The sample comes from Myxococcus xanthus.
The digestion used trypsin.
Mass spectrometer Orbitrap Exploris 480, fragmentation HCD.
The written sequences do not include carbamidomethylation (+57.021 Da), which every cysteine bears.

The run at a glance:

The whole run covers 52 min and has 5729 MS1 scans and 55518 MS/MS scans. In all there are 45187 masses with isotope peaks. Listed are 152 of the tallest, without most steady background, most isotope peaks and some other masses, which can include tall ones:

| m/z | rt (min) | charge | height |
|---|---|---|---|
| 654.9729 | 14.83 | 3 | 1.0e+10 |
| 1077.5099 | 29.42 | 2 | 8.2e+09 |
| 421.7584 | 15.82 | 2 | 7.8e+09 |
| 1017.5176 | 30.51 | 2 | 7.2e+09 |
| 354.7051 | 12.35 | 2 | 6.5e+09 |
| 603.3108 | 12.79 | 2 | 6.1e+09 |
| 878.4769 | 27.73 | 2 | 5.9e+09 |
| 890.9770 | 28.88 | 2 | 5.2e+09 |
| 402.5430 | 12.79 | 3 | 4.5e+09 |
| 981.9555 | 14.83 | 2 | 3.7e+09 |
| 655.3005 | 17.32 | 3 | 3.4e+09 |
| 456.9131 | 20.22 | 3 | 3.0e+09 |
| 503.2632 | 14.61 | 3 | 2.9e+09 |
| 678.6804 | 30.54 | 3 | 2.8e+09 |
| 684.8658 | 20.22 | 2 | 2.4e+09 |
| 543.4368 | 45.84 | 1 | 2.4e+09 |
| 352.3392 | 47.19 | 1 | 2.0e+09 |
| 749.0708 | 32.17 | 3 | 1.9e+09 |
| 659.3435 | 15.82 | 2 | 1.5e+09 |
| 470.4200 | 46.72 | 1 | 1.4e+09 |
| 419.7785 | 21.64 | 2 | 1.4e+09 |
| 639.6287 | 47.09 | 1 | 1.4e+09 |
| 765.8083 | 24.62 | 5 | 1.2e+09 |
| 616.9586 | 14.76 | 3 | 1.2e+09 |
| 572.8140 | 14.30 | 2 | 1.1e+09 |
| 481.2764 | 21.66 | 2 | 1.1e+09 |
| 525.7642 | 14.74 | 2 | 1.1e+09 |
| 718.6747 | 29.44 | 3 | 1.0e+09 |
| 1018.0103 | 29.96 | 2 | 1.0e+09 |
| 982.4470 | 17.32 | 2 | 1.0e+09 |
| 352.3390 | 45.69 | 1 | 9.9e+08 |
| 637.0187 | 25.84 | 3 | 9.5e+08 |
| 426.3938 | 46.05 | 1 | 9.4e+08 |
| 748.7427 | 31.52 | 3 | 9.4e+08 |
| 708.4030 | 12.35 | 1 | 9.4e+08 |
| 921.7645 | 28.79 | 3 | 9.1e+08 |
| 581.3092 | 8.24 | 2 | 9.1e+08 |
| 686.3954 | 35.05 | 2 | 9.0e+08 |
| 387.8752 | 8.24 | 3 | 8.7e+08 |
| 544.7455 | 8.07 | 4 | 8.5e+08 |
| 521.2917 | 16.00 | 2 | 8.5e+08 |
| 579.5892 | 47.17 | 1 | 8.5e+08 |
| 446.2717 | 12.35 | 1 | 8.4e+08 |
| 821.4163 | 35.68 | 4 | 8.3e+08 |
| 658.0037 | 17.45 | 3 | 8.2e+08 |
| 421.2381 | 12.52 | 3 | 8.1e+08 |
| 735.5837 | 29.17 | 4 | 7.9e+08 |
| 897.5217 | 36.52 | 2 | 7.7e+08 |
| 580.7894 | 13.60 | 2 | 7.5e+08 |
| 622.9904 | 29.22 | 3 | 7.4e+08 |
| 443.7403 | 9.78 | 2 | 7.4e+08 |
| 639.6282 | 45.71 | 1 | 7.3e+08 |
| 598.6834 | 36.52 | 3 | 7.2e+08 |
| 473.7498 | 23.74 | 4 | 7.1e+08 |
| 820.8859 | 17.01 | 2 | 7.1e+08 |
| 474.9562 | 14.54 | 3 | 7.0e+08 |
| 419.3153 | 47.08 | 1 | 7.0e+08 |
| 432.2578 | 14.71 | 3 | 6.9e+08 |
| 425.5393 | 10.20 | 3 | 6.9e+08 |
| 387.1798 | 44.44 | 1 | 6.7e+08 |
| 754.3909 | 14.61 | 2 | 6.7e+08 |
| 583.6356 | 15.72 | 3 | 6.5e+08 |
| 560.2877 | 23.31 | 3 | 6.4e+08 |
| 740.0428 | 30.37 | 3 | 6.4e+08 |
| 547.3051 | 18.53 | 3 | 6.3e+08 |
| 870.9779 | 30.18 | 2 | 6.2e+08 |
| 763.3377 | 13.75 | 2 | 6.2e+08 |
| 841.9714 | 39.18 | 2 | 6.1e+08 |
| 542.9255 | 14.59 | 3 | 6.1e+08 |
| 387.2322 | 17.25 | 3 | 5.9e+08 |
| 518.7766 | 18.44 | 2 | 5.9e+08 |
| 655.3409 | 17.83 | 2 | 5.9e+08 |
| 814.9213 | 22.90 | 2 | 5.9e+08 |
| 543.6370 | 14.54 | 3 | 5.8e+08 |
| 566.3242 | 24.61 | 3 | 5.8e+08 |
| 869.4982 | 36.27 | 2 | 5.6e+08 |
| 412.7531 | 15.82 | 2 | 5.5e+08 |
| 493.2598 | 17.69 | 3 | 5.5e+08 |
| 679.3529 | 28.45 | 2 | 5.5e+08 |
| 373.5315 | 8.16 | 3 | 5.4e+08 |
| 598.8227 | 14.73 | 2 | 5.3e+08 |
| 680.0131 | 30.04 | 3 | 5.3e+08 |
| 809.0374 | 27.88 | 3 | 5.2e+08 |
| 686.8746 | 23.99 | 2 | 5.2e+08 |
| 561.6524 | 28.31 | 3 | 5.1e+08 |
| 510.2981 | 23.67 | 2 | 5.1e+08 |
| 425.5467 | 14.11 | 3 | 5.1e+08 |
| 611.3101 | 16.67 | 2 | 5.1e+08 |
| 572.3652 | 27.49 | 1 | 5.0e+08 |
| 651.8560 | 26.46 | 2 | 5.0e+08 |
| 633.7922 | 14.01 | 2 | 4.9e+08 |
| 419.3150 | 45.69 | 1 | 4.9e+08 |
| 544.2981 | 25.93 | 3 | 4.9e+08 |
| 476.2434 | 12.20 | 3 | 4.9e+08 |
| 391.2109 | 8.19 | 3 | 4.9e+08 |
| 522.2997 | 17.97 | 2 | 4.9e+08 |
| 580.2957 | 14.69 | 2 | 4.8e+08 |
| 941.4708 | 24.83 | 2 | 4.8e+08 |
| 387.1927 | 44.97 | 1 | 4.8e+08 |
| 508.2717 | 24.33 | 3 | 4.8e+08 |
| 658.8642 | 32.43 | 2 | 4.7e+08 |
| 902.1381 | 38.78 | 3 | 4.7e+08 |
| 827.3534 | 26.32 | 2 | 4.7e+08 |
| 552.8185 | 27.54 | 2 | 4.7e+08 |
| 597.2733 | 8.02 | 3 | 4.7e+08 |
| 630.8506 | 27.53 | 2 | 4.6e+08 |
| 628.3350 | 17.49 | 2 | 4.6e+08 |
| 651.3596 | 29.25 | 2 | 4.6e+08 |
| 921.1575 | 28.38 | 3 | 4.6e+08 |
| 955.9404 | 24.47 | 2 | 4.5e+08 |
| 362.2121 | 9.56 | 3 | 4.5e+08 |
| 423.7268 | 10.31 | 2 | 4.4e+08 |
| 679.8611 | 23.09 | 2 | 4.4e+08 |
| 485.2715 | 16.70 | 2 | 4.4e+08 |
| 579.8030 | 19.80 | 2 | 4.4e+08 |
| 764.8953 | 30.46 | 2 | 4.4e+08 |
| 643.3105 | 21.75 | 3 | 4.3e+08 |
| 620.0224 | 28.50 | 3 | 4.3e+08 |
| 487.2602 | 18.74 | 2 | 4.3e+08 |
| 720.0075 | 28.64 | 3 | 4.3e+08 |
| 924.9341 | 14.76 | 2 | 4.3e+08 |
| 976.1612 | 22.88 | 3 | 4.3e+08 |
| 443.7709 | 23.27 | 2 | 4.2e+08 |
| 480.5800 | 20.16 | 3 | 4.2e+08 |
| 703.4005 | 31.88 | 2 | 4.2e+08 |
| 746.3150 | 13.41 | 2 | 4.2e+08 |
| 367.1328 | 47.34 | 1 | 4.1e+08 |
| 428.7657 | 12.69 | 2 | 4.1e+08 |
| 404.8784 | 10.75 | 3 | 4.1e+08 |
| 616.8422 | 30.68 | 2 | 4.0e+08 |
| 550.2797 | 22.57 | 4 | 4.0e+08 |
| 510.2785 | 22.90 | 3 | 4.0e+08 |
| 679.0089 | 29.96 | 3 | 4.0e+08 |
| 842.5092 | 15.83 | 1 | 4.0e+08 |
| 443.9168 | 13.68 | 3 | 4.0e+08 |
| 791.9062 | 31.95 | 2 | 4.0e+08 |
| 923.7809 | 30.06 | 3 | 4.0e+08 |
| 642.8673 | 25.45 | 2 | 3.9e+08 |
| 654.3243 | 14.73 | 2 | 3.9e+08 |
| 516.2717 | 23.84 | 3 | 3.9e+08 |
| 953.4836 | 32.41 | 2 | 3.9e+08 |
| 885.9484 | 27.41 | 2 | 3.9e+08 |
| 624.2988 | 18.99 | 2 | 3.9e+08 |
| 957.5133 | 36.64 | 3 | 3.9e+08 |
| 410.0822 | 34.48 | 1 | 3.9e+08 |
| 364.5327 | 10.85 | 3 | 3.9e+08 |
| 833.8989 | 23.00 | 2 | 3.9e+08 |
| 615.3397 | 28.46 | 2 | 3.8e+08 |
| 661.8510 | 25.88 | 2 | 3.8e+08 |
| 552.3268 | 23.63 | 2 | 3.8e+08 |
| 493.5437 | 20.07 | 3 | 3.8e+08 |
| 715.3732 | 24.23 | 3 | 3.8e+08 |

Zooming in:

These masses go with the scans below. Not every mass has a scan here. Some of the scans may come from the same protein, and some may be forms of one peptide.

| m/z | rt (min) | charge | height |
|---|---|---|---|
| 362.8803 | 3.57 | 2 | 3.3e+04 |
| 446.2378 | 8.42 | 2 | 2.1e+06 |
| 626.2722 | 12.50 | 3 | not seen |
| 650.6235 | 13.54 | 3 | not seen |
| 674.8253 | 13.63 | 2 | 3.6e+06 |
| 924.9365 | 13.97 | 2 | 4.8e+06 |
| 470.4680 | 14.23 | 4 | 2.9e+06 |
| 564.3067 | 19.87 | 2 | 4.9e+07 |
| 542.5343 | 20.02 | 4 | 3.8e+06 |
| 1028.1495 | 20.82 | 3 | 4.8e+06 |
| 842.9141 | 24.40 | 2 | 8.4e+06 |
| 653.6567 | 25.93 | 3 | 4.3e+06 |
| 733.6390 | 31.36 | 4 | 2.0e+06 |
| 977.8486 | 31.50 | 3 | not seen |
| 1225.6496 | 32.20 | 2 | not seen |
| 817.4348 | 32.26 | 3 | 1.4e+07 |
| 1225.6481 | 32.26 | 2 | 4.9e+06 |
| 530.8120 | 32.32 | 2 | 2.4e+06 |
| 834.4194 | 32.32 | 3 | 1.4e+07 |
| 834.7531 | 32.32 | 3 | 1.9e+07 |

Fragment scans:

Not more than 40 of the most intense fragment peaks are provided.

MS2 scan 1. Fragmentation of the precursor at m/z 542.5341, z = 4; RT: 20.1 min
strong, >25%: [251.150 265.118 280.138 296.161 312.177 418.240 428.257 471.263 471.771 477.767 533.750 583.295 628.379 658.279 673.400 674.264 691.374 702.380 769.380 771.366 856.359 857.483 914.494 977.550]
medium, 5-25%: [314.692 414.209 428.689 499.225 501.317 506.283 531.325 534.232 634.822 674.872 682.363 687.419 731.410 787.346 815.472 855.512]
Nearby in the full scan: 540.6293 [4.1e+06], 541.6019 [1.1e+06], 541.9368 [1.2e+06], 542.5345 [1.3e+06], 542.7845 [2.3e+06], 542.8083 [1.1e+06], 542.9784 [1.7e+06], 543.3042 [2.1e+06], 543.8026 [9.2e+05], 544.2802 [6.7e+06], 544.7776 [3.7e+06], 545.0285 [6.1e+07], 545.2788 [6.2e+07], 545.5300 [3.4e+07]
What each peak is: a2 = 265.118, y2 = 312.177, y5 = 583.295, y13++ = 674.872, y6 = 682.363, y14++ = 731.410, y9 = 977.550
Putative IDs:
1. EYIDGQLDAGKPVVVGVDHR	90%
From: LysM domain protein (MXAN_0563, Q1DEU1)

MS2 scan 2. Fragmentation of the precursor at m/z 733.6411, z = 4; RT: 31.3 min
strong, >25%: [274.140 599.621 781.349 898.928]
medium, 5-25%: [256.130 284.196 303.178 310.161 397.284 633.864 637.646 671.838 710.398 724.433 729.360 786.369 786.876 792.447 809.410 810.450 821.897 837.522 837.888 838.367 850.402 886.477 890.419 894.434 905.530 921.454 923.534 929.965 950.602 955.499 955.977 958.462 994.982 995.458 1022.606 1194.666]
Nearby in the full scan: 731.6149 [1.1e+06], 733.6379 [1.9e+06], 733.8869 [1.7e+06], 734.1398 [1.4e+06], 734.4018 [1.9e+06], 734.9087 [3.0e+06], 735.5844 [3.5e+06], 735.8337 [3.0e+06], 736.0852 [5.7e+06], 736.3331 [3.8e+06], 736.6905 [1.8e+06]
What each peak is: y17+++ = 599.621, y12++ = 671.838, y13++ = 729.360, y14++ = 786.369, y14++ iso1 = 786.876, b6-H2O = 792.447, b6 = 810.450, y15++ = 821.897, y16++ = 850.402, y17-NH3++ = 890.419, y17++ = 898.928, b7-H2O = 905.530, b7 = 923.534, b8 = 1022.606
Putative IDs:
1. IIAGK[Biotin]TLVIPGANDGFEANAPRPMPR	40%
From: LysM domain protein (MXAN_0563, Q1DEU1), if the peptide is right

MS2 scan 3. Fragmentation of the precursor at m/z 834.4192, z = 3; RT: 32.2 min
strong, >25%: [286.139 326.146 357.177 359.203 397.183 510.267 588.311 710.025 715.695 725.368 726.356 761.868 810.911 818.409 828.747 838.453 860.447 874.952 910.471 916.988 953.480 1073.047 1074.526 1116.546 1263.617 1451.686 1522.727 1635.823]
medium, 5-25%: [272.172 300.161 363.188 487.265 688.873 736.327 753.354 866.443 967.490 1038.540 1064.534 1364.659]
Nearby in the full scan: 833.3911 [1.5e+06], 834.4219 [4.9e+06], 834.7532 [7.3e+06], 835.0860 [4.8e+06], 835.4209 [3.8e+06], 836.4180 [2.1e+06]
What each peak is: y2 = 272.172, GLD internal = 286.139, PNN internal = 326.146, b4 = 357.177, y3 = 359.203, y6++ = 363.188, PNNA internal = 397.183, y4 = 487.265, PNNAL internal = 510.267, y5 = 588.311, y6 = 725.368, y12++ = 726.356, b8-NH3 = 736.327, b8 = 753.354, y13++ = 761.868, y14++ = 818.409, p-NH3+++ = 828.747, y7 = 838.453, b9 = 866.443, y15++ = 874.952, y16++ = 910.471, y8 = 953.480, y17++ = 967.490, y19-NH3++ = 1064.534, y19++ = 1073.047, y9 = 1116.546, y10 = 1263.617, y11 = 1364.659, y12 = 1451.686, y13 = 1522.727, y14 = 1635.823
Putative IDs:
1. AGLDPNNALLASTFYDLHTQSPR	99%
From: LysM domain protein (MXAN_0563, Q1DEU1)

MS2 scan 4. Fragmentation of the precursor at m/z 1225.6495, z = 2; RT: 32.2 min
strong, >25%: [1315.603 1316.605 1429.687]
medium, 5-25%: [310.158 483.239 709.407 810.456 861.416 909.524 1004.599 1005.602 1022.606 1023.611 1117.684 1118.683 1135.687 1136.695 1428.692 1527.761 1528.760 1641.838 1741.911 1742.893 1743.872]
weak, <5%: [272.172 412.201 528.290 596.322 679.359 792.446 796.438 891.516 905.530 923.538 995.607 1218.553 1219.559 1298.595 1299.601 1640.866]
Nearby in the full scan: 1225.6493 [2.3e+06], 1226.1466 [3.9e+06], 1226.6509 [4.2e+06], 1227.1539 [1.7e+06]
What each peak is: y2 = 272.172, GK[Biotin] internal = 412.201, AGK[Biotin] internal = 483.239, y5 = 528.290, IAGK[Biotin] internal = 596.322, b5 = 709.407, b6-H2O = 792.446, b6 = 810.456, y8 = 861.416, b7-H2O = 905.530, b7 = 923.538, b8-H2O = 1004.599, b8-H2O iso1 = 1005.602, b8 = 1022.606, b8 iso1 = 1023.611, b9-H2O = 1117.684, b9-H2O iso1 = 1118.683, b9 = 1135.687, b9 iso1 = 1136.695, y12 = 1218.553, y12 iso1 = 1219.559, y13 = 1315.603, y13 iso1 = 1316.605, y14 = 1428.692, y14 iso1 = 1429.687, y15 = 1527.761, y15 iso1 = 1528.760
Putative IDs:
1. IIAGK[Biotin]TLVIPGANDGFEANAPR	40%
From: LysM domain protein (MXAN_0563, Q1DEU1), if the peptide is right

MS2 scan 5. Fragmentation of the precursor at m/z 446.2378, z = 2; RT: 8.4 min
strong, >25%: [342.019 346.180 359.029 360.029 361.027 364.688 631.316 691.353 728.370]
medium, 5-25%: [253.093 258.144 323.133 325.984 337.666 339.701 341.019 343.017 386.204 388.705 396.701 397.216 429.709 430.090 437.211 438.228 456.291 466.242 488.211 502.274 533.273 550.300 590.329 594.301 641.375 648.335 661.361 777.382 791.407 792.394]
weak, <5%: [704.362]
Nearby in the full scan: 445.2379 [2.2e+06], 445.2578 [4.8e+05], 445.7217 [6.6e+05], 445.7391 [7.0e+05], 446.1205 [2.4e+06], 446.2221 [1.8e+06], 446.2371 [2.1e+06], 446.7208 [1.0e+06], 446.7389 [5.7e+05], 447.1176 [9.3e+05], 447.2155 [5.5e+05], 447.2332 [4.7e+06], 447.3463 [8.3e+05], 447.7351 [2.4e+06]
What each peak is: y5-NH3++ = 337.666, y5++ = 346.180, y6++ = 396.701, y3 = 466.242, y4 = 594.301, y5 = 691.353, y6 = 792.394
Putative IDs:
1. VTPQYQR	95%
From: LysM domain protein (MXAN_0563, Q1DEU1)

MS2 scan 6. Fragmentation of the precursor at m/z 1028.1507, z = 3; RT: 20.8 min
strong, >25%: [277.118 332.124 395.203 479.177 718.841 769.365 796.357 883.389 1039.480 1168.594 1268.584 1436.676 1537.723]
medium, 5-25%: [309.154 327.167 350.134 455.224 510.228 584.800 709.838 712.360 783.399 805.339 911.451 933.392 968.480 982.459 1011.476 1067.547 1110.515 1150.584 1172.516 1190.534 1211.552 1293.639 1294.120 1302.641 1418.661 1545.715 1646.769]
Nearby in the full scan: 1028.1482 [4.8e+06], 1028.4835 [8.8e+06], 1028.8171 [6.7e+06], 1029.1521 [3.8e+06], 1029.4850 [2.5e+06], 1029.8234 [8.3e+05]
What each peak is: FE internal = 277.118, PGTA internal = 327.167, b3-H2O = 332.124, b3 = 350.134, y3 = 395.203, PGTAQ internal = 455.224, b4 = 479.177, y4 = 510.228, y15-H2O++ = 709.838, y15++ = 718.841, y16++ = 769.365, y7 = 796.357, b8 = 805.339, y8 = 883.389, b9 = 933.392, y9 = 982.459, y10 = 1039.480, y11 = 1110.515, b12-H2O = 1172.516, b12 = 1190.534, y12 = 1211.552, y13 = 1268.584, y28-H2O++ = 1293.639, y28-NH3++ = 1294.120, y28++ = 1302.641, y15-H2O = 1418.661, y15 = 1436.676, y16 = 1537.723, b16 = 1545.715, b17 = 1646.769
Putative IDs:
1. DSFEPGTAQGTVAQGVTPAGTAGVSGTQN[Deamidated]GYR	99%
From: LysM domain protein (MXAN_0563, Q1DEU1)

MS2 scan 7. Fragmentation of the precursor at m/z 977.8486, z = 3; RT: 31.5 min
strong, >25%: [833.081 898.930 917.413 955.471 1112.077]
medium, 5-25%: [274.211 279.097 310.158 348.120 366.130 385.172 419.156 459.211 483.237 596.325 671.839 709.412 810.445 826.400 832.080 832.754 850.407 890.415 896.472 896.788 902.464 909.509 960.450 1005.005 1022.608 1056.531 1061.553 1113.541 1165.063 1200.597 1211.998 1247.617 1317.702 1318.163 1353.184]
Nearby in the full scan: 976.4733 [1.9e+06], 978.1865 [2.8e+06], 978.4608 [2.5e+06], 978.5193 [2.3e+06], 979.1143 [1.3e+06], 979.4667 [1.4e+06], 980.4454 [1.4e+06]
What each peak is: y4-NH3 = 483.237, IAGK[Biotin] internal = 596.325, y12++ = 671.839, b5 = 709.412, b6 = 810.445, y16++ = 850.407, y17-NH3++ = 890.415, y17++ = 898.930, y24+++ = 902.464, y18++ = 955.471, y19++ = 1005.005, b8 = 1022.608, y20++ = 1061.553, y21++ = 1112.077, y24++ = 1353.184
Putative IDs:
1. IIAGK[Biotin]TLVIPGANDGFEANAPRPMPR	40%
From: LysM domain protein (MXAN_0563, Q1DEU1), if the peptide is right

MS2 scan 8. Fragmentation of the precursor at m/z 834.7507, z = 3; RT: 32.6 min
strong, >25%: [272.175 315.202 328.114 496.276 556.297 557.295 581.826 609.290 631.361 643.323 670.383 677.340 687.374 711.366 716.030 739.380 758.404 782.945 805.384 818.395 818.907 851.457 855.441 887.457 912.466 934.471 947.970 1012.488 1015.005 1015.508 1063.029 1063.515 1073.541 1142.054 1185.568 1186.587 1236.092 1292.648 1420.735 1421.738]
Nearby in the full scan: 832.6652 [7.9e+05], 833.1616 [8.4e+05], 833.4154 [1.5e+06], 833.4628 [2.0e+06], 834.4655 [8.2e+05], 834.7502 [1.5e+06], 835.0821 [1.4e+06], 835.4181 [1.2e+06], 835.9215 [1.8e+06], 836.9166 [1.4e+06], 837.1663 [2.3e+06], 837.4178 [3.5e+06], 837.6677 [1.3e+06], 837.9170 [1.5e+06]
What each peak is: none
Putative IDs: not identified

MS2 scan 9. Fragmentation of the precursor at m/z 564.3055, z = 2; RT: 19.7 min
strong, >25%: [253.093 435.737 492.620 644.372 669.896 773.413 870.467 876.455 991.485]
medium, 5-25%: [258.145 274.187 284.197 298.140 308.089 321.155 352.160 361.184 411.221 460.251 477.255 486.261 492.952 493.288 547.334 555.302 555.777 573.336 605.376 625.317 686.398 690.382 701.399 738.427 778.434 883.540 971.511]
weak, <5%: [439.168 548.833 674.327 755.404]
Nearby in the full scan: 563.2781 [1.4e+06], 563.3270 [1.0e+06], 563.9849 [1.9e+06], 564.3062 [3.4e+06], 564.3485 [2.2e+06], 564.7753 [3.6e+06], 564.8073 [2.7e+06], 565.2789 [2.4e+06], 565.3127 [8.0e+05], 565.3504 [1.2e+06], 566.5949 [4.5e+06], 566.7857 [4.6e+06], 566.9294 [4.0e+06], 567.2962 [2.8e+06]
What each peak is: b3 = 258.145, ALV internal = 284.197, PEA internal = 298.140, y3 = 361.184, PEAL internal = 411.221, y8++ = 435.737, y4 = 460.251, y9-H2O++ = 477.255, y9++ = 486.261, p-H2O++ = 555.302, y5 = 573.336, PEALVD internal = 625.317, y6 = 644.372, y7-H2O = 755.404, y7 = 773.413, y8 = 870.467, y9 = 971.511
Putative IDs:
1. GVTPEALVDAR	99%
From: LysM domain protein (MXAN_0563, Q1DEU1)

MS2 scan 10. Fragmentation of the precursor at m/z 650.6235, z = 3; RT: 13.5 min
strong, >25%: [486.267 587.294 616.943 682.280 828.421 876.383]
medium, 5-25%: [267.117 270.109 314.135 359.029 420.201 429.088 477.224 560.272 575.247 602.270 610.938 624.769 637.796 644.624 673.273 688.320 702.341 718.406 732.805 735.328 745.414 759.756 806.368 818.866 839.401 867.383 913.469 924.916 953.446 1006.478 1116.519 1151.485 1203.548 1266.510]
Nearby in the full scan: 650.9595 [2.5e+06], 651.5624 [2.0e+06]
What each peak is: PN[Deamidated]G internal = 270.109, b3 = 314.135, y8++ = 420.201, y10++ = 477.224, y5 = 486.267, b6 = 575.247, y12++ = 602.270, y19+++ = 616.943, b13++ = 624.769, y13++ = 637.796, p-H2O+++ = 644.624, y14++ = 688.320, y7 = 702.341, b15++ = 732.805, y17++ = 818.866, y8 = 839.401, y18-H2O++ = 867.383, y18++ = 876.383, y19++ = 924.916, y10 = 953.446, y11 = 1116.519, y12 = 1203.548
Putative IDs:
1. TPN[Deamidated]GGFTASYGGHTDPGNAK	99%
From: LysM domain protein (MXAN_0563, Q1DEU1)

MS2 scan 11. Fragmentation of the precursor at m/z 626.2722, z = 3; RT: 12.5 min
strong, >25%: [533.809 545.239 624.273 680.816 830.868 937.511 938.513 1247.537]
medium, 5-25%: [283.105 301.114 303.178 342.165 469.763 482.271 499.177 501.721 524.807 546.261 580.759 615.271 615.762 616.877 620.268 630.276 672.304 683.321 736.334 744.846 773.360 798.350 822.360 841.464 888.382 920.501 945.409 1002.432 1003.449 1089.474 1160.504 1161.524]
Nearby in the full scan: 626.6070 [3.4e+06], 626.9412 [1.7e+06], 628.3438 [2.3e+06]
What each peak is: N[Deamidated]GQ internal = 301.114, y2 = 303.178, y5++ = 342.165, b5-H2O = 499.177, y8++ = 501.721, y9++ = 545.239, y4 = 546.261, y10++ = 580.759, y11-H2O++ = 615.271, y11-NH3++ = 615.762, p-H2O+++ = 620.268, y11++ = 624.273, b6 = 630.276, y12-NH3++ = 672.304, y12++ = 680.816, y5 = 683.321, y13-NH3++ = 736.334, y13++ = 744.846, y14++ = 773.360, y6 = 798.350, y15-NH3++ = 822.360, y15++ = 830.868, y16++ = 888.382, y7 = 945.409, y8 = 1002.432, y9 = 1089.474, y10 = 1160.504, y11 = 1247.537
Putative IDs:
1. TDN[Deamidated]GQISASGFDHNEQR	99%
From: LysM domain protein (MXAN_0563, Q1DEU1)

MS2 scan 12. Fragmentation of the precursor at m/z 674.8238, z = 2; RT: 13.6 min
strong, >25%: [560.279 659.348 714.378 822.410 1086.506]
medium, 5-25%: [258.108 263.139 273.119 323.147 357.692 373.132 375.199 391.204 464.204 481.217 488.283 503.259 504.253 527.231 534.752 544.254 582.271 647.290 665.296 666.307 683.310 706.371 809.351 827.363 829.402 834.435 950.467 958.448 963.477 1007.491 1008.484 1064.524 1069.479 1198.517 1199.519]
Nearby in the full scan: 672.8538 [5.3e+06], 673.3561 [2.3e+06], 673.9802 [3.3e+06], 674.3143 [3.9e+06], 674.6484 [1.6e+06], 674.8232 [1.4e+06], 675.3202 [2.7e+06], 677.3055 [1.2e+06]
What each peak is: b2 = 263.139, y6++ = 357.692, y3 = 375.199, y4 = 488.283, y9-H2O++ = 534.752, p-NH3++ = 666.307, y6 = 714.378, y7 = 829.402, y8 = 958.448, y9-NH3 = 1069.479, y9 = 1086.506
Putative IDs:
1. YVQEDPELAER	99%
From: SEC-C motif domain protein (MXAN_5551, Q1D0Y3)

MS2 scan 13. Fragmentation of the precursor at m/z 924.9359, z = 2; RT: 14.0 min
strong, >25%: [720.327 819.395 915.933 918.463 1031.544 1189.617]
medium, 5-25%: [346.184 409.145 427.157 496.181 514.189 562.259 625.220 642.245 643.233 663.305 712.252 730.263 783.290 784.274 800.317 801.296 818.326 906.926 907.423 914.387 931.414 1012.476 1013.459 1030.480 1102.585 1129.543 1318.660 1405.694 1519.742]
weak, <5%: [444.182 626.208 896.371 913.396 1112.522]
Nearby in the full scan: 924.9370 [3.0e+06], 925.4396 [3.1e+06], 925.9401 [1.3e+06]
What each peak is: y3 = 346.184, b5-NH3 = 427.157, b5 = 444.182, b6-NH3 = 514.189, y5 = 562.259, b7-H2O = 642.245, b7-NH3 = 643.233, y6 = 663.305, y7 = 720.327, b8-NH3 = 730.263, b9-H2O = 800.317, b9-NH3 = 801.296, b9 = 818.326, y8 = 819.395, b10-H2O = 913.396, b10-NH3 = 914.387, p-H2O++ = 915.933, y9 = 918.463, b10 = 931.414, b11-H2O = 1012.476, b11-NH3 = 1013.459, b11 = 1030.480, y10 = 1031.544, y11 = 1102.585, b12-NH3 = 1112.522, b12 = 1129.543, y12 = 1189.617, y13 = 1318.660, y14 = 1405.694, y15 = 1519.742
Putative IDs:
1. QGGSNSESAIVVGTSEGNR	99%
From: LysM domain protein (MXAN_0563, Q1DEU1)

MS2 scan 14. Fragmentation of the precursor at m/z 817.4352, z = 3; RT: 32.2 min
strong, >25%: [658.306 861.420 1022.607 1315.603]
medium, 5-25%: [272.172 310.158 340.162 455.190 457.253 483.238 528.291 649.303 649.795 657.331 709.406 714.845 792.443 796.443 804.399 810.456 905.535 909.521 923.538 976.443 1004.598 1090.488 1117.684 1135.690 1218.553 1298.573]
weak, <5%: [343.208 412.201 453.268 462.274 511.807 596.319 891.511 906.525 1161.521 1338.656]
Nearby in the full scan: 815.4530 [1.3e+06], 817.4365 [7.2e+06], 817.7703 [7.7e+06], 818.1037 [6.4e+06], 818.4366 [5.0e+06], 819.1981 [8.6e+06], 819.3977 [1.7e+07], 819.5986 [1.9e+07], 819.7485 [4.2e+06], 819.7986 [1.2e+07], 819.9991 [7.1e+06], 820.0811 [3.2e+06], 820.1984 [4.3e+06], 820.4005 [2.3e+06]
What each peak is: y2 = 272.172, PGAN internal = 340.162, y3 = 343.208, GK[Biotin] internal = 412.201, b7-H2O++ = 453.268, PGAND internal = 455.190, y4 = 457.253, b7++ = 462.274, AGK[Biotin] internal = 483.238, b8++ = 511.807, y5 = 528.291, IAGK[Biotin] internal = 596.319, y13-H2O++ = 649.303, y13-NH3++ = 649.795, y6 = 657.331, y13++ = 658.306, b5 = 709.406, y14++ = 714.845, b6-H2O = 792.443, y7 = 804.399, b6 = 810.456, y8 = 861.420, b7-H2O = 905.535, b7 = 923.538, y9 = 976.443, b8-H2O = 1004.598, b8 = 1022.607, y10 = 1090.488, b9-H2O = 1117.684, b9 = 1135.690, y11 = 1161.521, y12 = 1218.553, y13-NH3 = 1298.573, y13 = 1315.603
Putative IDs:
1. IIAGK[Biotin]TLVIPGANDGFEANAPR	90%
From: LysM domain protein (MXAN_0563, Q1DEU1)

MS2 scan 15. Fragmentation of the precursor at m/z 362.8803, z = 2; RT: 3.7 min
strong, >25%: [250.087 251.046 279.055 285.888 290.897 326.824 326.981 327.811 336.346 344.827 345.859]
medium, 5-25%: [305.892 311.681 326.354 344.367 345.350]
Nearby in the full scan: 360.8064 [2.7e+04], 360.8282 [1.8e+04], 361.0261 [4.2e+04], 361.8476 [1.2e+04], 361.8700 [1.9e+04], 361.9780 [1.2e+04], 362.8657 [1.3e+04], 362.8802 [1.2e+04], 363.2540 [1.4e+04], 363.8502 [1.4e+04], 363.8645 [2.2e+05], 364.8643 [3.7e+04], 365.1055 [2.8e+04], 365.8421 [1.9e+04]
What each peak is: none
Putative IDs: no confident match

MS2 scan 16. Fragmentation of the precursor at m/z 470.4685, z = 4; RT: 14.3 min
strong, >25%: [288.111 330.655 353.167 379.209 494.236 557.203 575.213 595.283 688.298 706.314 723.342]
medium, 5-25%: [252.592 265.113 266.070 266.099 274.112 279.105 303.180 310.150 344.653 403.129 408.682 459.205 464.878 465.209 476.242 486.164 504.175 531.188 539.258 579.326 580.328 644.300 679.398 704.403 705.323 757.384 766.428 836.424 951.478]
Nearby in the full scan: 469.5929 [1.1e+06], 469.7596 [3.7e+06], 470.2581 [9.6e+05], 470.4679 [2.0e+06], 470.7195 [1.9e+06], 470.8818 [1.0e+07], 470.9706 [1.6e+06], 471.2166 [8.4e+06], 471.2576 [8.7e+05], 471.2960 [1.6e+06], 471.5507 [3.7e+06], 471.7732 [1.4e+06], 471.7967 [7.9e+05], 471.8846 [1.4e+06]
What each peak is: b2 = 265.113, y2 = 303.180, y8++ = 476.242, y7-H2O = 836.424, y8 = 951.478
Putative IDs:
1. TYYTFHDPATNHQQR	60%
From: LysM domain protein (MXAN_0563, Q1DEU1), if the peptide is right

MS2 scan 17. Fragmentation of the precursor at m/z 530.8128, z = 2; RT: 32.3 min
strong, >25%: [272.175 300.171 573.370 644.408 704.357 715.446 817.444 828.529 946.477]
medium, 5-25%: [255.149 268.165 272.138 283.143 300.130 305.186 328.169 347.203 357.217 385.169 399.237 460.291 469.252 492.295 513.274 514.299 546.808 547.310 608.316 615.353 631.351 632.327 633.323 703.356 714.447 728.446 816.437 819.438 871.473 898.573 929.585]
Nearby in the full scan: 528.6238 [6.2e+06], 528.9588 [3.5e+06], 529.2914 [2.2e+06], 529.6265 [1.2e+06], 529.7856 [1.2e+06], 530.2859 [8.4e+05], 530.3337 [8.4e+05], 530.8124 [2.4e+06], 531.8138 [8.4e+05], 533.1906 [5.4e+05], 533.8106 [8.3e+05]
What each peak is: b3-H2O = 328.169, y3 = 347.203, y4 = 460.291, y5 = 573.370, y6 = 644.408, y7 = 715.446, y8 = 828.529, y9 = 929.585
Putative IDs:
1. MTLAALLTAR	99%
From: SEC-C motif domain protein (MXAN_5551, Q1D0Y3)

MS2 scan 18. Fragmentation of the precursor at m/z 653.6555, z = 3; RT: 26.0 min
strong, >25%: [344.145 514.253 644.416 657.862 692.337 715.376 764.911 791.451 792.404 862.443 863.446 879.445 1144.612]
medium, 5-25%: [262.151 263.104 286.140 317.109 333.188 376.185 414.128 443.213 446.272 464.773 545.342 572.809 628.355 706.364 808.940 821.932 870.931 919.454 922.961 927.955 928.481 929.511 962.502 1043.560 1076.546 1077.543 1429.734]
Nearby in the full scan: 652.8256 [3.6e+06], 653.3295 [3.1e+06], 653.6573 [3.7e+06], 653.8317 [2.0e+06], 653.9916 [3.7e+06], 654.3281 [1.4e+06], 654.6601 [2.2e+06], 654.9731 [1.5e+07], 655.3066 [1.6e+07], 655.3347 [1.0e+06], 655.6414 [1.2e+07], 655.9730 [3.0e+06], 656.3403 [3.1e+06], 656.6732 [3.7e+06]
What each peak is: DGI internal = 286.140, b3 = 317.109, y3 = 333.188, b4-NH3 = 414.128, y4 = 446.272, y8++ = 464.773, y5 = 545.342, y10++ = 572.809, y6 = 644.416, y12++ = 657.862, y13-H2O++ = 706.364, y13++ = 715.376, y14++ = 764.911, y15++ = 821.932, y16-NH3++ = 870.931, y16++ = 879.445, y17++ = 922.961, y9 = 1043.560, y10 = 1144.612, y13 = 1429.734
Putative IDs:
1. NSDNVDGITDHFVVITGR	99%
From: LysM domain protein (MXAN_0563, Q1DEU1)
Likely co-fragmented peptide: DIDVAVPFADSR/2 at m/z 652.83, with y2 = 262.151, b3 = 344.145, b4 = 443.213, b5 = 514.253, y6 = 692.337, y8 = 862.443, b9 = 928.481

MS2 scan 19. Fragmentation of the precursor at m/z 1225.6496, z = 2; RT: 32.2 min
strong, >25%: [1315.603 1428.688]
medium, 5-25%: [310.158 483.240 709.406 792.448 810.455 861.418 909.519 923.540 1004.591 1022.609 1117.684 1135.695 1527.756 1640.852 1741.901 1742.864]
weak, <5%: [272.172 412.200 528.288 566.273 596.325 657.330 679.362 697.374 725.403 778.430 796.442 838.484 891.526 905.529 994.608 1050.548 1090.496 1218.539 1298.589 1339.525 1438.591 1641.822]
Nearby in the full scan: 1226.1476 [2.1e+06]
Same neutral mass as scan 14, in a different charge state and at about the same time. Shared peaks include scan 14's b9, y2, y5, y6, y8, y10, y12 and y13.
What each peak is: y2 = 272.172, GK[Biotin] internal = 412.200, AGK[Biotin] internal = 483.240, y5 = 528.288, IAGK[Biotin] internal = 596.325, y6 = 657.330, b5 = 709.406, b6-H2O = 792.448, b6 = 810.455, y8 = 861.418, b7-H2O = 905.529, b7 = 923.540, a8 = 994.608, b8-H2O = 1004.591, b8 = 1022.609, y10 = 1090.496, b9-H2O = 1117.684, b9 = 1135.695, y12 = 1218.539, y13-NH3 = 1298.589, y13 = 1315.603, y14 = 1428.688, y15 = 1527.756, y16 = 1640.852, y17 = 1741.901
Putative IDs:
1. IIAGK[Biotin]TLVIPGANDGFEANAPR	90%
From: LysM domain protein (MXAN_0563, Q1DEU1)

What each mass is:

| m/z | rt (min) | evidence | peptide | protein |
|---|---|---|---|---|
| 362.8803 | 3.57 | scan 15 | not assigned | - |
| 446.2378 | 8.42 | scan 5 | VTPQYQR | LysM domain protein (Q1DEU1) |
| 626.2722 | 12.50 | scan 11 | TDN[Deamidated]GQISASGFDHNEQR | LysM domain protein (Q1DEU1) |
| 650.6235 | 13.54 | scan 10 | TPN[Deamidated]GGFTASYGGHTDPGNAK | LysM domain protein (Q1DEU1) |
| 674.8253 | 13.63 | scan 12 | YVQEDPELAER | SEC-C motif domain protein (Q1D0Y3) |
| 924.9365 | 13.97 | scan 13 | QGGSNSESAIVVGTSEGNR | LysM domain protein (Q1DEU1) |
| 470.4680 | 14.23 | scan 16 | TYYTFHDPATNHQQR (uncertain) | LysM domain protein (Q1DEU1), if the peptide is right |
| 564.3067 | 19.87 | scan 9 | GVTPEALVDAR | LysM domain protein (Q1DEU1) |
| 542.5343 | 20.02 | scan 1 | EYIDGQLDAGKPVVVGVDHR | LysM domain protein (Q1DEU1) |
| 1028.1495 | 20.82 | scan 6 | DSFEPGTAQGTVAQGVTPAGTAGVSGTQN[Deamidated]GYR | LysM domain protein (Q1DEU1) |
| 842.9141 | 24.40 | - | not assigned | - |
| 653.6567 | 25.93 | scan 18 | NSDNVDGITDHFVVITGR | LysM domain protein (Q1DEU1) |
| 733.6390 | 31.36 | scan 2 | IIAGK[Biotin]TLVIPGANDGFEANAPRPMPR (only a guess) | LysM domain protein (Q1DEU1), if the peptide is right |
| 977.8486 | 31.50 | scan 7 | IIAGK[Biotin]TLVIPGANDGFEANAPRPMPR (only a guess) | LysM domain protein (Q1DEU1), if the peptide is right |
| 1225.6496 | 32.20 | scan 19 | IIAGK[Biotin]TLVIPGANDGFEANAPR | LysM domain protein (Q1DEU1) |
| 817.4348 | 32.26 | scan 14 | IIAGK[Biotin]TLVIPGANDGFEANAPR | LysM domain protein (Q1DEU1) |
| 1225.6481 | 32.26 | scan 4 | IIAGK[Biotin]TLVIPGANDGFEANAPR (only a guess) | LysM domain protein (Q1DEU1), if the peptide is right |
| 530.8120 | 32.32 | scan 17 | MTLAALLTAR | SEC-C motif domain protein (Q1D0Y3) |
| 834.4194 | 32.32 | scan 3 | AGLDPNNALLASTFYDLHTQSPR | LysM domain protein (Q1DEU1) |
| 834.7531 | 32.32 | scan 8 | not assigned | - |

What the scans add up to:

- Scans 1, 3, 5, 6, 9, 10, 11, 13, 14, 18 and 19: 10 peptides of LysM domain protein (MXAN_0563, Q1DEU1). These scans cover residues 41-62, 79-110, 119-157, 187-193, 198-220, 239-249, 255-271, 434-453 and 457-474 of its 539 residues. Scans 2, 4, 7 and 16 may belong here too.
- Scans 12 and 17: 2 peptides of SEC-C motif domain protein (MXAN_5551, Q1D0Y3). These scans cover residues 242-252 and 366-375 of its 441 residues.